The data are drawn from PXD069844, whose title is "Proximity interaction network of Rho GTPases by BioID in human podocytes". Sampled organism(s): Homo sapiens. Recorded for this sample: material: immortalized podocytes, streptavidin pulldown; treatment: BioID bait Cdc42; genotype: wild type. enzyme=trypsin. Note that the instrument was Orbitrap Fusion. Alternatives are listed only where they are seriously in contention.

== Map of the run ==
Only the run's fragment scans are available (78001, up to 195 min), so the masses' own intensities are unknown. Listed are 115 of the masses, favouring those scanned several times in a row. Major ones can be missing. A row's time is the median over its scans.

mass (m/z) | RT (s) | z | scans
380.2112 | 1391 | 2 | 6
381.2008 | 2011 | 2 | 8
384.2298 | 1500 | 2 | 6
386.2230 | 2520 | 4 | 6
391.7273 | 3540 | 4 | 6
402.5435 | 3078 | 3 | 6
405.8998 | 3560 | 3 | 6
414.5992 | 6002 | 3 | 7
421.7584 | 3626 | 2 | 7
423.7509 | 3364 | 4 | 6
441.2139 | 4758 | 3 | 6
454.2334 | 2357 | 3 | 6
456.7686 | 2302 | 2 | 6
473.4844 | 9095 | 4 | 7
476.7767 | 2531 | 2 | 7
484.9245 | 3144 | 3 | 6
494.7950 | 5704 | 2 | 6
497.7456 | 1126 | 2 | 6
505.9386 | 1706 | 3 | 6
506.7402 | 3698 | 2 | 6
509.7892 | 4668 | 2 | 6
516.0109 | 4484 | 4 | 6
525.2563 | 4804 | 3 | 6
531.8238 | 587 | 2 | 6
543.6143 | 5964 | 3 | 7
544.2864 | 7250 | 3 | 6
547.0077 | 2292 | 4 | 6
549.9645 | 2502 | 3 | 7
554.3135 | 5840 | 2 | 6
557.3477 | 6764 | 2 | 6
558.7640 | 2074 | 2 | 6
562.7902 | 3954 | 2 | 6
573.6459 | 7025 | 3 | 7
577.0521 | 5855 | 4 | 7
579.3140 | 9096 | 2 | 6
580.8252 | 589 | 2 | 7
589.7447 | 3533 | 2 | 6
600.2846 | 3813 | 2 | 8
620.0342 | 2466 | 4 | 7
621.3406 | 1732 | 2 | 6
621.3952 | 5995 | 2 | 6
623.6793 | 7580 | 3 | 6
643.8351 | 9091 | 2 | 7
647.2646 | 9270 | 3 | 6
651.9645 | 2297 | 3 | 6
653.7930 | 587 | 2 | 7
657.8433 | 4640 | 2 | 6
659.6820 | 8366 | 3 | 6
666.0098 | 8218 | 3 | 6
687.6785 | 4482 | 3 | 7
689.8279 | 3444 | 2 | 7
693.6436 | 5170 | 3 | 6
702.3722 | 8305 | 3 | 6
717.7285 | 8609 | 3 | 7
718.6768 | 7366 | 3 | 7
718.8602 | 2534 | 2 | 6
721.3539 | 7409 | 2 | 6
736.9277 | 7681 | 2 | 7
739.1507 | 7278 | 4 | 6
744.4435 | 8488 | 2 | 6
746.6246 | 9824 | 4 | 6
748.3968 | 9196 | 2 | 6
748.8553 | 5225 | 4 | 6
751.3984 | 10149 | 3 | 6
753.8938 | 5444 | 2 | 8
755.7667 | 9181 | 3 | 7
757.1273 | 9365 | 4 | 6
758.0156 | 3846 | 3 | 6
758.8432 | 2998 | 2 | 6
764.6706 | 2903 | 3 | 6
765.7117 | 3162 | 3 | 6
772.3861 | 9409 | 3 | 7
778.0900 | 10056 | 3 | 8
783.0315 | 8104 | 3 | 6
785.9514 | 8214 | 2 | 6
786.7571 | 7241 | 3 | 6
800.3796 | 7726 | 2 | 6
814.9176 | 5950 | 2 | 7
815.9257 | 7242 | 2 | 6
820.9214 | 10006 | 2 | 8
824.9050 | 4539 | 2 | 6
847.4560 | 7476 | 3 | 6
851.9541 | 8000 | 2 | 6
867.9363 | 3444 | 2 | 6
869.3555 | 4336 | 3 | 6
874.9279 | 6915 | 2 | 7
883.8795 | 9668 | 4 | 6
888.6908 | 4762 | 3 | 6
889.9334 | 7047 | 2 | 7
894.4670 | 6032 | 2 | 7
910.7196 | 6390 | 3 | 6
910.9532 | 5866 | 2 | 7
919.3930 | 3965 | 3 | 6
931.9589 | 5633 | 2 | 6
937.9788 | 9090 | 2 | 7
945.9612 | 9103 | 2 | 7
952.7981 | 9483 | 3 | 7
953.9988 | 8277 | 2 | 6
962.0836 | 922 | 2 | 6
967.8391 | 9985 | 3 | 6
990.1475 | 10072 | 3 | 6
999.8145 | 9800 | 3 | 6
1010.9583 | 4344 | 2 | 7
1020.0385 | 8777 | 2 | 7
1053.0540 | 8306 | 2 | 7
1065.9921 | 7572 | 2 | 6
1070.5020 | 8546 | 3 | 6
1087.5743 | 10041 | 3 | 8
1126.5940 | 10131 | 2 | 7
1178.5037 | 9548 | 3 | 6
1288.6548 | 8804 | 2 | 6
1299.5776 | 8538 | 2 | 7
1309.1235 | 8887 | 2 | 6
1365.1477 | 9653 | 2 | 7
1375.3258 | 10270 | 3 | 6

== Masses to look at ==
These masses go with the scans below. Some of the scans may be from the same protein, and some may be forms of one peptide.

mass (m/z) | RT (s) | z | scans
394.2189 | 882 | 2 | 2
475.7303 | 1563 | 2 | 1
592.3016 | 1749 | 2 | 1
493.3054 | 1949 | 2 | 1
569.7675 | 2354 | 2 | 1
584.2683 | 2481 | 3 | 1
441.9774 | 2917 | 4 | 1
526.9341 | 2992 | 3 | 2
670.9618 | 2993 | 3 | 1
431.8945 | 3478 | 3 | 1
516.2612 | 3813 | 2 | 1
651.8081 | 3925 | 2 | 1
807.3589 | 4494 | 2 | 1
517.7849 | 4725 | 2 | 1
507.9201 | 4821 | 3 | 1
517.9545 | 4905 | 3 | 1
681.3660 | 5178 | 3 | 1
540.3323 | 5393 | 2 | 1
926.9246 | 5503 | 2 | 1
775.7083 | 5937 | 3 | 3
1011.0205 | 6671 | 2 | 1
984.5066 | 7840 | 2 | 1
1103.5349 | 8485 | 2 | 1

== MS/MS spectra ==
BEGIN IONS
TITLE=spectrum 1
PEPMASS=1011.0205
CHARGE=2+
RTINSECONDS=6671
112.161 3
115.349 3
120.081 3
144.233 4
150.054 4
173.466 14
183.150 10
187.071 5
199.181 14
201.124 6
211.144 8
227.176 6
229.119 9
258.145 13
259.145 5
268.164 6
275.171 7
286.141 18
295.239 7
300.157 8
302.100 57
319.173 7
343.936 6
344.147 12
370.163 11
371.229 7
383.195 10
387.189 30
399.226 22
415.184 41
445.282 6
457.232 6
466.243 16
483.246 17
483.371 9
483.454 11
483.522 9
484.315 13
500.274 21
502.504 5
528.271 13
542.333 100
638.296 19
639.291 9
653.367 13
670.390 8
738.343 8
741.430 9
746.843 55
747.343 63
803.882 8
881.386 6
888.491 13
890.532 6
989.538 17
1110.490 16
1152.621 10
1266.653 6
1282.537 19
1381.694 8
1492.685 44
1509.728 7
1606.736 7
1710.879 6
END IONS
Top hit: LLDGIQDNYTFAQPGIQK 99%
Fragment ions:
mz,ion
120.081,imm(F)
199.181,a(2)
227.176,b(2)
258.145,y(2)-NH3
275.171,y(2)
286.141,internal-LDG
371.229,y(3)-NH3
399.226,b(4)
445.282,y(4)
542.333,y(5)
653.367,y(6)-NH3
670.390,y(6)
741.430,y(7)
746.843,y(13)-NH3^2
747.343,y(13)-NH3^2 M+1
888.491,y(8)
989.538,y(9)
1152.621,y(10)
1266.653,y(11)
1381.694,y(12)
1492.685,y(13)-NH3
1509.728,y(13)
Another precursor seems to contribute: ADDLLPLGDQTQDGDFGSR (2+), giving b(2) 187.071, b(3) 302.100, y(3) 319.173, b(4) 415.184, y(4) 466.243, b(5) 528.271, y(6) 638.296, y(10) 1110.490, y(12) 1282.537

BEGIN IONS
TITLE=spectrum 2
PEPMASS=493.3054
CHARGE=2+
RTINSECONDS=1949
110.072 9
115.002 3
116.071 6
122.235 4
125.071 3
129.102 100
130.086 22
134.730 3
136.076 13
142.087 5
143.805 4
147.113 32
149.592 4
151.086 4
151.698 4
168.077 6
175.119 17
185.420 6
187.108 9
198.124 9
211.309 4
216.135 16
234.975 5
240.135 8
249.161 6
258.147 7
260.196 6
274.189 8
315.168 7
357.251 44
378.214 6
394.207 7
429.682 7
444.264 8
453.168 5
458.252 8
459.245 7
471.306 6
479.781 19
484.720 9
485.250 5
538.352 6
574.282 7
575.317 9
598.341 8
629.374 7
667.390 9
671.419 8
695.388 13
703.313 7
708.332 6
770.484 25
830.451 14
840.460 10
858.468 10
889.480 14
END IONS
Top hit: SKVNTVPLK 99%
Fragment ions:
mz,ion
129.102,y(1)-H2O
130.086,y(1)-NH3
147.113,y(1)
198.124,b(2)-H2O
216.135,b(2)
260.196,y(2)
315.168,internal-VNT
357.251,y(3)
629.374,b(6)
671.419,y(6)
770.484,y(7)

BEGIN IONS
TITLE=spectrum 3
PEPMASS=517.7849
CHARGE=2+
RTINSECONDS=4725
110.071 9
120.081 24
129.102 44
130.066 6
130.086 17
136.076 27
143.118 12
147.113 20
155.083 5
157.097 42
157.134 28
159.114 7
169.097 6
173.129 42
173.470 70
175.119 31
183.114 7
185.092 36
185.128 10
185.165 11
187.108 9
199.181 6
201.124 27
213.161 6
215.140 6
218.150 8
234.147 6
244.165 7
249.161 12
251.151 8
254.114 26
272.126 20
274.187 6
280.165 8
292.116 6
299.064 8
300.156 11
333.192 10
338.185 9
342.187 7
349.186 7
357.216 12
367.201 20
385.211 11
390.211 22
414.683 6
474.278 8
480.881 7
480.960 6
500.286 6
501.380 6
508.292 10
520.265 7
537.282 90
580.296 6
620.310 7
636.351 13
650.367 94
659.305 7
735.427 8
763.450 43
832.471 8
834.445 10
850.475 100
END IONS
Top hit: SPSLIFTNR 99%
Fragment ions:
mz,ion
120.081,imm(F)
157.097,a(2)
173.129,internal-SL-CO
175.119,y(1)
183.114,internal-SL-H2O
185.092,b(2)
201.124,internal-SL
254.114,b(3)-H2O
272.126,b(3)
357.216,a(4)
367.201,b(4)-H2O
385.211,b(4)
390.211,y(3)
474.278,y(8)^2
537.282,y(4)
650.367,y(5)
763.450,y(6)
832.471,y(7)-H2O
850.475,y(7)

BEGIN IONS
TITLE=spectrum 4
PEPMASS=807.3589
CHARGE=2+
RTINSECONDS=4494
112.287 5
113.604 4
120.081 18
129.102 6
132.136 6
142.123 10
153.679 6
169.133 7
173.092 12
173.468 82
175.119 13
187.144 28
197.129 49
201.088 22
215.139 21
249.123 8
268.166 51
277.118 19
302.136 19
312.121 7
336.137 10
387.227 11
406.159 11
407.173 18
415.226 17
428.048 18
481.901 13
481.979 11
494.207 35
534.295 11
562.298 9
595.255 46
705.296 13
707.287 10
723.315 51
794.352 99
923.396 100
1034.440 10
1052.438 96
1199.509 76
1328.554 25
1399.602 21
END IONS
Top hit: LTAEFEEAQTSAC(cm)R 99%
Fragment ions:
mz,ion
120.081,imm(F)
173.092,internal-TA
175.119,y(1)
187.144,a(2)
197.129,b(2)-H2O
201.088,internal-AE
215.139,b(2)
268.166,b(3)-H2O
277.118,internal-EF
302.136,internal-TAE
336.137,y(2)
387.227,a(4)
407.173,y(3)
415.226,b(4)
494.207,y(4)
595.255,y(5)
723.315,y(6)
794.352,y(7)
923.396,y(8)
1052.438,y(9)
1199.509,y(10)
1328.554,y(11)
1399.602,y(12)

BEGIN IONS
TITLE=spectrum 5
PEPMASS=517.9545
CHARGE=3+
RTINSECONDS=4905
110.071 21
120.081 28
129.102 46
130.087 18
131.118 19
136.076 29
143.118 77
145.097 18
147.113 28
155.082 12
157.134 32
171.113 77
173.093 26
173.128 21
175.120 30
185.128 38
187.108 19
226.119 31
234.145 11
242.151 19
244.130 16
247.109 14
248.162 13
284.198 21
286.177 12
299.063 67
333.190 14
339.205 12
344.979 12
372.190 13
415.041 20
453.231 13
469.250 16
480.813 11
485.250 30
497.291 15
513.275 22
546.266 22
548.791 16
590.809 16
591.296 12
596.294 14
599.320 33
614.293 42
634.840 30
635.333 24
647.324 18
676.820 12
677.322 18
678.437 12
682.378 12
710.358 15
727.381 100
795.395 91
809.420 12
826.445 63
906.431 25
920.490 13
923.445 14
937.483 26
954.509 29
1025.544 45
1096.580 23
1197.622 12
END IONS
Top hit: VALATAAQVLENHSK 99%
Fragment ions:
mz,ion
110.071,imm(H)
129.102,y(1)-H2O
130.087,y(1)-NH3
143.118,a(2)
145.097,internal-AT-CO
147.113,y(1)
155.082,internal-AT-H2O
157.134,internal-AL-CO
171.113,b(2)
173.093,internal-AT
185.128,internal-AL
226.119,internal-ATA-H2O
234.145,y(2)
244.130,internal-ATA
284.198,b(3)
286.177,internal-LAT
372.190,internal-TAAQ
469.250,y(8)-NH3^2
485.250,y(4)
513.275,y(9)^2
548.791,y(10)^2
590.809,y(11)-NH3^2
596.294,y(5)-H2O
599.320,y(11)^2
614.293,y(5)
634.840,y(12)^2
682.378,y(13)-H2O^2
710.358,y(6)-NH3
727.381,y(6)
809.420,y(7)-NH3
826.445,y(7)
937.483,y(8)-NH3
954.509,y(8)
1025.544,y(9)
1096.580,y(10)
1197.622,y(11)

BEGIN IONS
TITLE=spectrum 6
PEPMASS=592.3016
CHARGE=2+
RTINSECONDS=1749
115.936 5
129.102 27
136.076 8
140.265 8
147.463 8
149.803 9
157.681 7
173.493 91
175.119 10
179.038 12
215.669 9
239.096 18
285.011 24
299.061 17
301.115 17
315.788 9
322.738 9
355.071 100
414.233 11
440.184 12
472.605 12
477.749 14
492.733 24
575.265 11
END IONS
Top hit: unidentified

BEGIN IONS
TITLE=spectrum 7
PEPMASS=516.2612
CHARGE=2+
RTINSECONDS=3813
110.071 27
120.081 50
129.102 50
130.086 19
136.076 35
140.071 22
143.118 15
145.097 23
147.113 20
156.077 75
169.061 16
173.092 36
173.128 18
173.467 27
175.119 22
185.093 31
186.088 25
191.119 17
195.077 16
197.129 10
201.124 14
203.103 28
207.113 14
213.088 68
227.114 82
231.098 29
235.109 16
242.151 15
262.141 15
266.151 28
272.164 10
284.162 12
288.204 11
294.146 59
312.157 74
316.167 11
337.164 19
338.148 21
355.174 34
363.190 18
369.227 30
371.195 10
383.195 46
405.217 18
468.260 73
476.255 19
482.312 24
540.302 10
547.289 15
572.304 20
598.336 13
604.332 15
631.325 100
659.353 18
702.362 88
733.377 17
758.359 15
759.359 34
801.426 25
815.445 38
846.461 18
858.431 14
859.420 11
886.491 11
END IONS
Top hit: not identified

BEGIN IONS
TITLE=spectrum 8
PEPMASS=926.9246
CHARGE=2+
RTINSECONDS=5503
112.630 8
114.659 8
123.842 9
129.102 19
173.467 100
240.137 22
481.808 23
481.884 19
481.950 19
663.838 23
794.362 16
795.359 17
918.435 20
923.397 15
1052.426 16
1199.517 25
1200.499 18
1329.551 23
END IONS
Relative to scan 4, this peptide measures about 239.13 Da heavier. Recurring here: that scan's y(7), y(8), y(9) and y(10).
Top hit: (pyro)-QKLTAEFEEAQTSAC(cm)R 90%
Fragment ions:
mz,ion
240.137,b(2)
794.362,y(7)
918.435,precursor-NH3^2
923.397,y(8)
1052.426,y(9)
1199.517,y(10)

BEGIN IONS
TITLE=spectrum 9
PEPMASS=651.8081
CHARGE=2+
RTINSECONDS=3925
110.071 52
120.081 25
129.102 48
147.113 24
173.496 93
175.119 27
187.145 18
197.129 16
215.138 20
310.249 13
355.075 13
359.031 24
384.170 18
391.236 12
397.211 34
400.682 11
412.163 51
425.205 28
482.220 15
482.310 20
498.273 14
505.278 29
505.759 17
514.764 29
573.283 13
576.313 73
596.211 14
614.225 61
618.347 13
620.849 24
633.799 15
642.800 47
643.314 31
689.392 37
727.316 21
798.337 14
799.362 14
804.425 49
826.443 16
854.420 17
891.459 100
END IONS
Top hit: (pyro)-QYHSDIASVSGR 99%
Fragment ions:
mz,ion
110.071,imm(H)
175.119,y(1)
384.170,a(3)
412.163,b(3)
505.278,y(5)
505.759,y(10)-H2O^2
514.764,y(10)^2
576.313,y(6)
596.211,b(5)-H2O
614.225,b(5)
642.800,precursor-H2O^2
689.392,y(7)
727.316,b(6)
798.337,b(7)
804.425,y(8)
891.459,y(9)

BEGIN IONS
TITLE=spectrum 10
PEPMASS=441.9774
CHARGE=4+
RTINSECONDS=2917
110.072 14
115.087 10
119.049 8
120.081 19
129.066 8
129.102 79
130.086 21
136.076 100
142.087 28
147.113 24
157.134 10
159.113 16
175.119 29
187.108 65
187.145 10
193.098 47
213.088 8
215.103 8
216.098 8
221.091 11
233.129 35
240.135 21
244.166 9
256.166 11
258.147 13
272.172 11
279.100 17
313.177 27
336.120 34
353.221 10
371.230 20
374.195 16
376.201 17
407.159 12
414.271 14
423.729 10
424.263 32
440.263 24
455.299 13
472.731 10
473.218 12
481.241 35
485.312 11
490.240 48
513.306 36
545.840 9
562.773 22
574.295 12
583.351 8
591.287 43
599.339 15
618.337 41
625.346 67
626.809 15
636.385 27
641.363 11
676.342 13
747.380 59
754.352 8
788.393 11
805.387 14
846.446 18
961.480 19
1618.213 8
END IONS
Top hit: K(cm)ALAAAGYDVEKNNSR 70%; other 30%
Fragment ions:
mz,ion
129.066,internal-AG
136.076,imm(Y)
159.113,a(1)
175.119,y(1)
187.108,internal-DV-CO
193.098,internal-GY-CO
215.103,internal-DV
221.091,internal-GY
240.135,b(2)-H2O
256.166,internal-ALA
258.147,b(2)
279.100,internal-YD
336.120,internal-GYD
353.221,b(3)-H2O
371.230,b(3)
374.195,y(6)^2
376.201,y(3)
407.159,internal-AGYD
423.729,y(7)^2
424.263,b(4)-H2O
472.731,y(8)-NH3^2
473.218,y(4)-NH3
481.241,y(8)^2
485.312,a(5)
490.240,y(4)
513.306,b(5)
562.773,y(9)^2
574.295,b(11)^2
591.287,y(10)^2
618.337,y(5)
626.809,y(11)^2
641.363,b(7)
747.380,y(6)
846.446,y(7)
961.480,y(8)

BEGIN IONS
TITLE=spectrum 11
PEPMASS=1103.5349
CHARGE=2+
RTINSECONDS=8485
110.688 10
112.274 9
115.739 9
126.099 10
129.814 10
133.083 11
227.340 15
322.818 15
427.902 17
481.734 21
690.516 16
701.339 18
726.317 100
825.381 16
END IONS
Top hit: ITEEEVISGFYLVPAC(cm)SYK 60%; other 40%
Fragment ions:
mz,ion
701.339,b(6)
726.317,y(6)
825.381,y(7)

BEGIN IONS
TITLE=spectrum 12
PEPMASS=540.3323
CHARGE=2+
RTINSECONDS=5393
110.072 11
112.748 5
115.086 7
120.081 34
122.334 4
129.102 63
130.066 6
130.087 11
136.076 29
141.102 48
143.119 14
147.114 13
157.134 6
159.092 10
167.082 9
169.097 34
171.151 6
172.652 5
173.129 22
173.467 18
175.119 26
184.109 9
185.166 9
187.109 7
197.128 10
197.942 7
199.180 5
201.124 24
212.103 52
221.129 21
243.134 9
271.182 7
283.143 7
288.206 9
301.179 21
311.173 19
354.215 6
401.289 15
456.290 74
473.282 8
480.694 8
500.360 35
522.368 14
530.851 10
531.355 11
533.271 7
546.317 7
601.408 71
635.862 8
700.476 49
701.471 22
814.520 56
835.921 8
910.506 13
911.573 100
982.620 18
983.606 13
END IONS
Top hit: PAPNVTVLLR 99%
Fragment ions:
mz,ion
141.102,a(2)
169.097,b(2)
173.129,internal-VT-CO
175.119,y(1)
184.109,internal-PN-CO
201.124,internal-VT
212.103,internal-PN
271.182,y(2)-NH3
283.143,internal-APN
288.206,y(2)
311.173,internal-PNV
401.289,y(3)
456.290,y(8)^2
500.360,y(4)
601.408,y(5)
700.476,y(6)
814.520,y(7)
911.573,y(8)

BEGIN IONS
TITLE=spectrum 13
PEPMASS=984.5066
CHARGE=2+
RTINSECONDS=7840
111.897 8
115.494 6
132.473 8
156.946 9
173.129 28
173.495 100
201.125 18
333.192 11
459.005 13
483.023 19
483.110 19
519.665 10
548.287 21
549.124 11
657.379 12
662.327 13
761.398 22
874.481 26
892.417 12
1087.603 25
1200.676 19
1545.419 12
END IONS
Top hit: SLETSSYLNVLVNSQWK 99%
Fragment ions:
mz,ion
173.129,a(2)
201.125,b(2)
333.192,y(2)
548.287,y(4)
662.327,y(5)
761.398,y(6)
874.481,y(7)
1087.603,y(9)
1200.676,y(10)

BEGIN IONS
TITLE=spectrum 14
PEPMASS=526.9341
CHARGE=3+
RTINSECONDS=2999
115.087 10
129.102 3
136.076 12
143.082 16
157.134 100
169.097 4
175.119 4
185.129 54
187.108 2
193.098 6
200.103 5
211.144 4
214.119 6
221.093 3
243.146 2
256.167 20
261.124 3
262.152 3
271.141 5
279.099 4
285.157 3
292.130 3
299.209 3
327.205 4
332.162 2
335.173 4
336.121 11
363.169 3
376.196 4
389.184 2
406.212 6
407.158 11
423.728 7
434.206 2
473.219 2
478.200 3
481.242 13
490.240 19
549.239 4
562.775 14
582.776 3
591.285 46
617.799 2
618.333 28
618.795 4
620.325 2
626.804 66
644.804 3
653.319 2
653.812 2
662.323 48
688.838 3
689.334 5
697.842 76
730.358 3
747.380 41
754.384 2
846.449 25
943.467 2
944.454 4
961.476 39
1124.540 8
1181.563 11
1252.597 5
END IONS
Top hit: ALAAAGYDVEKNNSR 99%
Fragment ions:
mz,ion
115.087,internal-AA-CO
136.076,imm(Y)
143.082,internal-AA
157.134,a(2)
175.119,y(1)
185.129,b(2)
193.098,internal-GY-CO
200.103,internal-AAG
214.119,internal-AAA
221.093,internal-GY
243.146,internal-KN
256.167,b(3)
262.152,y(2)
271.141,internal-AAAG
279.099,internal-YD
292.130,internal-AGY
299.209,a(4)
327.205,b(4)
336.121,internal-GYD
363.169,internal-AAGY
376.196,y(3)
407.158,internal-AGYD
423.728,y(7)^2
481.242,y(8)^2
490.240,y(4)
562.775,y(9)^2
582.776,y(10)-NH3^2
591.285,y(10)^2
617.799,y(11)-H2O^2
618.333,b(7)
626.804,y(11)^2
653.319,y(12)-H2O^2
653.812,y(12)-NH3^2
662.323,y(12)^2
688.838,y(13)-H2O^2
689.334,y(13)-NH3^2
697.842,y(13)^2
730.358,y(6)-NH3
747.380,y(6)
754.384,y(14)^2
846.449,y(7)
943.467,b(10)-H2O
944.454,y(8)-NH3
961.476,b(10)
1124.540,y(9)
1181.563,y(10)
1252.597,y(11)

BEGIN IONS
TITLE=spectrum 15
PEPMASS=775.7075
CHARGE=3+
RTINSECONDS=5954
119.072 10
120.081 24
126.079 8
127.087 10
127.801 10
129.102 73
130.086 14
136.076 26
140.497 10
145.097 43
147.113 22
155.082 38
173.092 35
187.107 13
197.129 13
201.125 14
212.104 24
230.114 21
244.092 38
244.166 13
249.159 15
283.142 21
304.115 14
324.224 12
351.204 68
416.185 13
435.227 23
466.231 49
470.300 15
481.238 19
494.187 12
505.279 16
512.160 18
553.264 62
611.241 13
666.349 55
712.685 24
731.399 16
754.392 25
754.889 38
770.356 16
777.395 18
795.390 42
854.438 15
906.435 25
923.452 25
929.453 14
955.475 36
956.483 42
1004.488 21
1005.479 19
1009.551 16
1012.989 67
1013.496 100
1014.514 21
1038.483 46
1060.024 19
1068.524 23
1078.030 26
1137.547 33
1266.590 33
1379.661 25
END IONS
Top hit: unknown

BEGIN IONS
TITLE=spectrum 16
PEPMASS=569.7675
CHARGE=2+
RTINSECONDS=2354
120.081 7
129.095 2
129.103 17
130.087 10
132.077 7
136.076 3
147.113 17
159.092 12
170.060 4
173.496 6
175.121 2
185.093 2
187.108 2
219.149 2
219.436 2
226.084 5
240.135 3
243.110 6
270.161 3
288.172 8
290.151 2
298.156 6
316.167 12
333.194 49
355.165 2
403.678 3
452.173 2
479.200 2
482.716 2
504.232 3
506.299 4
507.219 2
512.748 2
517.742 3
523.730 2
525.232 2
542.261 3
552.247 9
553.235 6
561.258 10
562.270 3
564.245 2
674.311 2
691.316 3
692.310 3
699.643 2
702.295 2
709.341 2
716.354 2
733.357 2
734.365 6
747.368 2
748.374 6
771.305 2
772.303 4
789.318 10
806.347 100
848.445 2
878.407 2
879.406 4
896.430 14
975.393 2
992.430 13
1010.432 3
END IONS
Top hit: NQYREDWK 99%
Fragment ions:
mz,ion
129.103,y(1)-H2O
130.087,y(1)-NH3
136.076,imm(Y)
147.113,y(1)
159.092,imm(W)
226.084,b(2)-NH3
243.110,b(2)
316.167,y(2)-NH3
333.194,y(2)
403.678,b(6)^2
504.232,y(7)-NH3^2
512.748,y(7)^2
561.258,precursor-NH3^2
562.270,b(4)
564.245,internal-YRED
691.316,b(5)
733.357,y(5)
789.318,b(6)-NH3
806.347,b(6)
878.407,y(6)-H2O
879.406,y(6)-NH3
896.430,y(6)
975.393,b(7)-NH3
992.430,b(7)

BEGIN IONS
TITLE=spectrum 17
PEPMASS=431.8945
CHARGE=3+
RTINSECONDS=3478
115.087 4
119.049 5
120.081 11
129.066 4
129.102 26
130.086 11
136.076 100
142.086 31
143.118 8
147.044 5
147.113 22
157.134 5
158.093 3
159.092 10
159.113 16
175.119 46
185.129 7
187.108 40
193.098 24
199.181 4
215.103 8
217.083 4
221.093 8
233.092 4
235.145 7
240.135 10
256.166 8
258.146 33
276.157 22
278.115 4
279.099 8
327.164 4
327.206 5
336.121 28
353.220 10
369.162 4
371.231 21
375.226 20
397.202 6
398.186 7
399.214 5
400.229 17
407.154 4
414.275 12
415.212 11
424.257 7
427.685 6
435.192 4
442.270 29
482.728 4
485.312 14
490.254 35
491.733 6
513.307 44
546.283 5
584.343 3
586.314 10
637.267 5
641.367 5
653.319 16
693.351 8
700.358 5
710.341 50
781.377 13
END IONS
Top hit: K(cm)ALAAAGYDVEK 75%; other 25%
Fragment ions:
mz,ion
129.066,internal-AG
129.102,y(1)-H2O
130.086,y(1)-NH3
136.076,imm(Y)
147.113,y(1)
157.134,internal-AL-CO
159.113,a(1)
185.129,internal-AL
187.108,internal-DV-CO
193.098,internal-GY-CO
215.103,internal-DV
221.093,internal-GY
240.135,b(2)-H2O
256.166,internal-ALA
258.146,b(2)
276.157,y(2)
279.099,internal-YD
327.164,y(5)^2
327.206,internal-ALAA
336.121,internal-GYD
353.220,b(3)-H2O
371.231,b(3)
375.226,y(3)
414.275,a(4)
424.257,b(4)-H2O
435.192,internal-GYDV
442.270,b(4)
485.312,a(5)
490.254,y(4)
513.307,b(5)
584.343,b(6)
641.367,b(7)
653.319,y(5)
710.341,y(6)
781.377,y(7)

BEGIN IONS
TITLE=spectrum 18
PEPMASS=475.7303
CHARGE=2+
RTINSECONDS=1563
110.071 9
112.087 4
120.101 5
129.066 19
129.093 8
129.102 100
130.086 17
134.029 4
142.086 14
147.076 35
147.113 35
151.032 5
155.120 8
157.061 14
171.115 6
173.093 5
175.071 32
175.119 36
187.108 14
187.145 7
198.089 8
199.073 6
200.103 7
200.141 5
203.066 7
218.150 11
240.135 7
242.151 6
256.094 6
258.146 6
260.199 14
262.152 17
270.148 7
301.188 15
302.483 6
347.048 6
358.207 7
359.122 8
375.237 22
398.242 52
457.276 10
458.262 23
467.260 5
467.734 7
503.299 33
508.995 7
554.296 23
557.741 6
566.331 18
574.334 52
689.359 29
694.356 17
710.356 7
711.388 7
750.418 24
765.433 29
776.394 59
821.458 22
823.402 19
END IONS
Top hit: SSSDAQLSR 99%
Fragment ions:
mz,ion
112.087,imm(R-NH3)
147.076,a(2)
157.061,b(2)-H2O
175.071,b(2)
175.119,y(1)
262.152,y(2)
358.207,y(3)-NH3
359.122,b(4)-H2O
375.237,y(3)
503.299,y(4)
574.334,y(5)
689.359,y(6)
776.394,y(7)

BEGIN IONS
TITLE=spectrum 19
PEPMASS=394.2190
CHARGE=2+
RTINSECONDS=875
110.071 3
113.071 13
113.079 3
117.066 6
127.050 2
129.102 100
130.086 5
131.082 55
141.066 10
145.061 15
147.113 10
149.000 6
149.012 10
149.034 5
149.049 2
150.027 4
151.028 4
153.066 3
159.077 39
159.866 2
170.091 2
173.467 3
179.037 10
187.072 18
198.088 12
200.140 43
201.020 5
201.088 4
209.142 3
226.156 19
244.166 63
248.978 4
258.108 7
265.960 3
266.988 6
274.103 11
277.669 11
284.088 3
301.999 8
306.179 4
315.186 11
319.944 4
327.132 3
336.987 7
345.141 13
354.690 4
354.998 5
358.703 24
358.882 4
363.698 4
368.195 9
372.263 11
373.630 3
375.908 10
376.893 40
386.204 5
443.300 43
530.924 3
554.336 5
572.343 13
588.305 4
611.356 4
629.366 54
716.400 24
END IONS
Top hit: ASGEAKPK 99%
Fragment ions:
mz,ion
117.066,internal-SG-CO
127.050,internal-SG-H2O
129.102,y(1)-H2O
130.086,y(1)-NH3
131.082,a(2)
141.066,b(2)-H2O
145.061,internal-SG
147.113,y(1)
159.077,b(2)
187.072,internal-GE
198.088,b(3)-H2O
200.140,internal-AK
201.088,internal-EA
226.156,y(2)-H2O
244.166,y(2)
258.108,internal-GEA
274.103,internal-SGE
277.669,y(5)-H2O^2
306.179,y(6)-H2O^2
315.186,y(6)^2
327.132,b(4)-H2O
345.141,b(4)
358.703,y(7)^2
372.263,y(3)
386.204,internal-GEAK
443.300,y(4)
554.336,y(5)-H2O
572.343,y(5)
611.356,y(6)-H2O
629.366,y(6)
716.400,y(7)

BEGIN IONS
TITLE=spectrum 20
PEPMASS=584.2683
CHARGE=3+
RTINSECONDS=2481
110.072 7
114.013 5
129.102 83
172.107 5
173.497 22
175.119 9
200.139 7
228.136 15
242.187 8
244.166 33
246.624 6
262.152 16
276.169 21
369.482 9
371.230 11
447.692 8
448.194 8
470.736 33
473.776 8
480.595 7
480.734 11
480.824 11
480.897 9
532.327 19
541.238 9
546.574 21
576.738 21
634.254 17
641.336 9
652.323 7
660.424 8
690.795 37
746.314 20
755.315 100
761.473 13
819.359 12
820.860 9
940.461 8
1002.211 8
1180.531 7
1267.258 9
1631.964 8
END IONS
Top hit: LKEIDEEC(cm)RGEESR 99%
Fragment ions:
mz,ion
175.119,y(1)
242.187,b(2)
262.152,y(2)
371.230,b(3)
447.692,y(7)^2
448.194,y(7)^2 M+1
546.574,y(13)^3
576.738,y(9)^2
634.254,y(10)^2
690.795,y(11)^2
746.314,y(12)-H2O^2
755.315,y(12)^2
819.359,y(13)^2

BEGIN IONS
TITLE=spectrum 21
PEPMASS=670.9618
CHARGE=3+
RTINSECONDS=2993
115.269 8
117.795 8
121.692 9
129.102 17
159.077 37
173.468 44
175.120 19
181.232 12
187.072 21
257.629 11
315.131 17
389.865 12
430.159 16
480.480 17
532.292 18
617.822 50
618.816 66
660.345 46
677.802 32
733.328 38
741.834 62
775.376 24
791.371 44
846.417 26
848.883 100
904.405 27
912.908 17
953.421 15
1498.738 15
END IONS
Top hit: DAQDVQASQAEADQQQTR + a sodium ion in place of a proton (+21.982 Da) (site open) 90%
Fragment ions:
mz,ion
159.077,a(2)
175.120,y(1)
187.072,b(2)
315.131,b(3)
430.159,b(4)
532.292,y(4)
660.345,y(5)
677.802,y(12)^2
733.328,y(13)-NH3^2
741.834,y(13)^2
775.376,y(6)
791.371,y(14)^2
846.417,y(7)
848.883,y(15)^2
904.405,y(16)-NH3^2
912.908,y(16)^2

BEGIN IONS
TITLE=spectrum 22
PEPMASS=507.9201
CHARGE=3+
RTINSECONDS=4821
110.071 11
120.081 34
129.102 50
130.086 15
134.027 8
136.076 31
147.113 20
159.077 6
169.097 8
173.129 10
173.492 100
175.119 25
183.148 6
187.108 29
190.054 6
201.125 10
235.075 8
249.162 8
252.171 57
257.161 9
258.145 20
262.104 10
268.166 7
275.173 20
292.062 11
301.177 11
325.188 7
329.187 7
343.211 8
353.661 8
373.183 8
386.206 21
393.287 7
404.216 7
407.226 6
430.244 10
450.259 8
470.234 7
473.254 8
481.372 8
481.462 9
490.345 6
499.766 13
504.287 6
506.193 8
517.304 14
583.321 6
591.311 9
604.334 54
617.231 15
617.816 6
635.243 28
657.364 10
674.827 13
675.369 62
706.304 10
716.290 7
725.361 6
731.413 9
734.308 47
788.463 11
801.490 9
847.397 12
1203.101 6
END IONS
Top hit: C(cm)TDKEVLASLEQK 99%
Fragment ions:
mz,ion
129.102,y(1)-H2O
130.086,y(1)-NH3
134.027,a(1)
147.113,y(1)
235.075,a(2)
257.161,y(2)-H2O
258.145,y(2)-NH3
275.173,y(2)
329.187,y(6)-H2O^2
386.206,y(3)-H2O
404.216,y(3)
506.193,b(4)
517.304,y(4)
604.334,y(5)
617.231,b(5)-H2O
635.243,b(5)
657.364,y(6)-H2O
675.369,y(6)
716.290,b(6)-H2O
734.308,b(6)
788.463,y(7)
847.397,b(7)

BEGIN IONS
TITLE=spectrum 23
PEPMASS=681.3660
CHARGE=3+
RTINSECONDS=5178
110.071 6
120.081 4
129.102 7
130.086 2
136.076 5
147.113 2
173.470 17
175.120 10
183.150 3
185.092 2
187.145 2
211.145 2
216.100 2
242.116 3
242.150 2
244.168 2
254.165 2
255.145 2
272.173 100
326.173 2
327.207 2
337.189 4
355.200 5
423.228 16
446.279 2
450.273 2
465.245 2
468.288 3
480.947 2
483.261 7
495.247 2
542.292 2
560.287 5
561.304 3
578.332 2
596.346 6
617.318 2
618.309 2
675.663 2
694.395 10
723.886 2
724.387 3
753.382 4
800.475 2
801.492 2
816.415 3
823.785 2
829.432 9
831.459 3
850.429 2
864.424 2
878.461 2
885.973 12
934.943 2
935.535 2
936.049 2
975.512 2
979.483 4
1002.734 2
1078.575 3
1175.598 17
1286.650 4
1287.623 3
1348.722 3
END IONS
Top hit: LPGSIQPVYGAQHPPLDPR 90%
Fragment ions:
mz,ion
110.071,imm(H)
136.076,imm(Y)
175.120,y(1)
183.150,a(2)
211.145,b(2)
242.116,internal-PGS
254.165,y(2)-H2O
255.145,y(2)-NH3
272.173,y(2)
326.173,internal-PLD
327.207,a(4)
337.189,b(4)-H2O
355.200,b(4)
423.228,internal-PPLD
450.273,b(5)-H2O
468.288,b(5)
483.261,y(4)-NH3
578.332,b(6)-H2O
596.346,b(6)
617.318,y(11)-NH3^2
694.395,y(6)
723.886,y(13)^2
724.387,y(13)^2 M+1
831.459,y(7)
885.973,b(17)^2
1348.722,b(13)

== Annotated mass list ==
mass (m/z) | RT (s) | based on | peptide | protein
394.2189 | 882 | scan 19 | ASGEAKPK | H1-4 (or a close relative)
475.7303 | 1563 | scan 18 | SSSDAQLSR | TBC1D22B
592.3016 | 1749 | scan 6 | unassigned | -
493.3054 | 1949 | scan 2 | SKVNTVPLK | TBC1D22B
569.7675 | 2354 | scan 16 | NQYREDWK | TOP1
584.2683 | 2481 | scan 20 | LKEIDEEC(cm)RGEESR | AFAP1L2
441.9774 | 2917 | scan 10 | K(cm)ALAAAGYDVEKNNSR (uncertain) | H1-4 (or a close relative), if the peptide is right
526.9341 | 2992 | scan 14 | ALAAAGYDVEKNNSR | H1-4 (or a close relative)
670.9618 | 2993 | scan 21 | DAQDVQASQAEADQQQTR + a sodium ion in place of a proton (+21.982 Da) (site open) | RRBP1
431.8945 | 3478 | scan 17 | K(cm)ALAAAGYDVEK (uncertain) | H1-4 (or a close relative), if the peptide is right
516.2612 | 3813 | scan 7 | unassigned | -
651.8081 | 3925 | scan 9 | (pyro)-QYHSDIASVSGR | BICC1
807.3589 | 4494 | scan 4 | LTAEFEEAQTSAC(cm)R | RRBP1
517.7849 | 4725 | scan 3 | SPSLIFTNR | LRP8
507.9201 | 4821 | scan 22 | C(cm)TDKEVLASLEQK | AFAP1L2
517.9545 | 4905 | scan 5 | VALATAAQVLENHSK | TBC1D22B
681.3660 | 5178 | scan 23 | LPGSIQPVYGAQHPPLDPR | TBC1D22B
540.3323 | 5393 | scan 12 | PAPNVTVLLR | RRBP1
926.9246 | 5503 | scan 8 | (pyro)-QKLTAEFEEAQTSAC(cm)R | RRBP1
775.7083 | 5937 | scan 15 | unassigned | -
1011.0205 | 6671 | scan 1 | LLDGIQDNYTFAQPGIQK | TBC1D22B
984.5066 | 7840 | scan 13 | SLETSSYLNVLVNSQWK | AFAP1L2
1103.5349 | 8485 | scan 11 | ITEEEVISGFYLVPAC(cm)SYK (uncertain) | MB21D2, if the peptide is right

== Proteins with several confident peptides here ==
- Scans 1, 2, 5, 18 and 23: 5 peptides of TBC1 domain family member 22B (TBC1D22B, Q9NU19). These scans cover residues 16-34, 44-52, 92-106, 130-138 and 358-375 of its 505 residues.
- Scans 4, 8, 12 and 21: 4 peptides of Ribosome-binding protein 1 (RRBP1, Q9P2E9). These scans cover residues 88-97, 971-988 and 1309-1324 of its 1410 residues.
- Scans 13, 20 and 22: 3 peptides of Actin filament-associated protein 1-like 2 (AFAP1L2, Q8N4X5). These scans cover residues 353-369 and 703-729 of its 818 residues.
- Scans 14 and 19: 2 peptides of Histone H1.4 (H1-4, P10412). These scans cover residues 65-79 and 112-119 of its 219 residues. Each could also come from a close relative. Scans 10 and 17 may belong here too.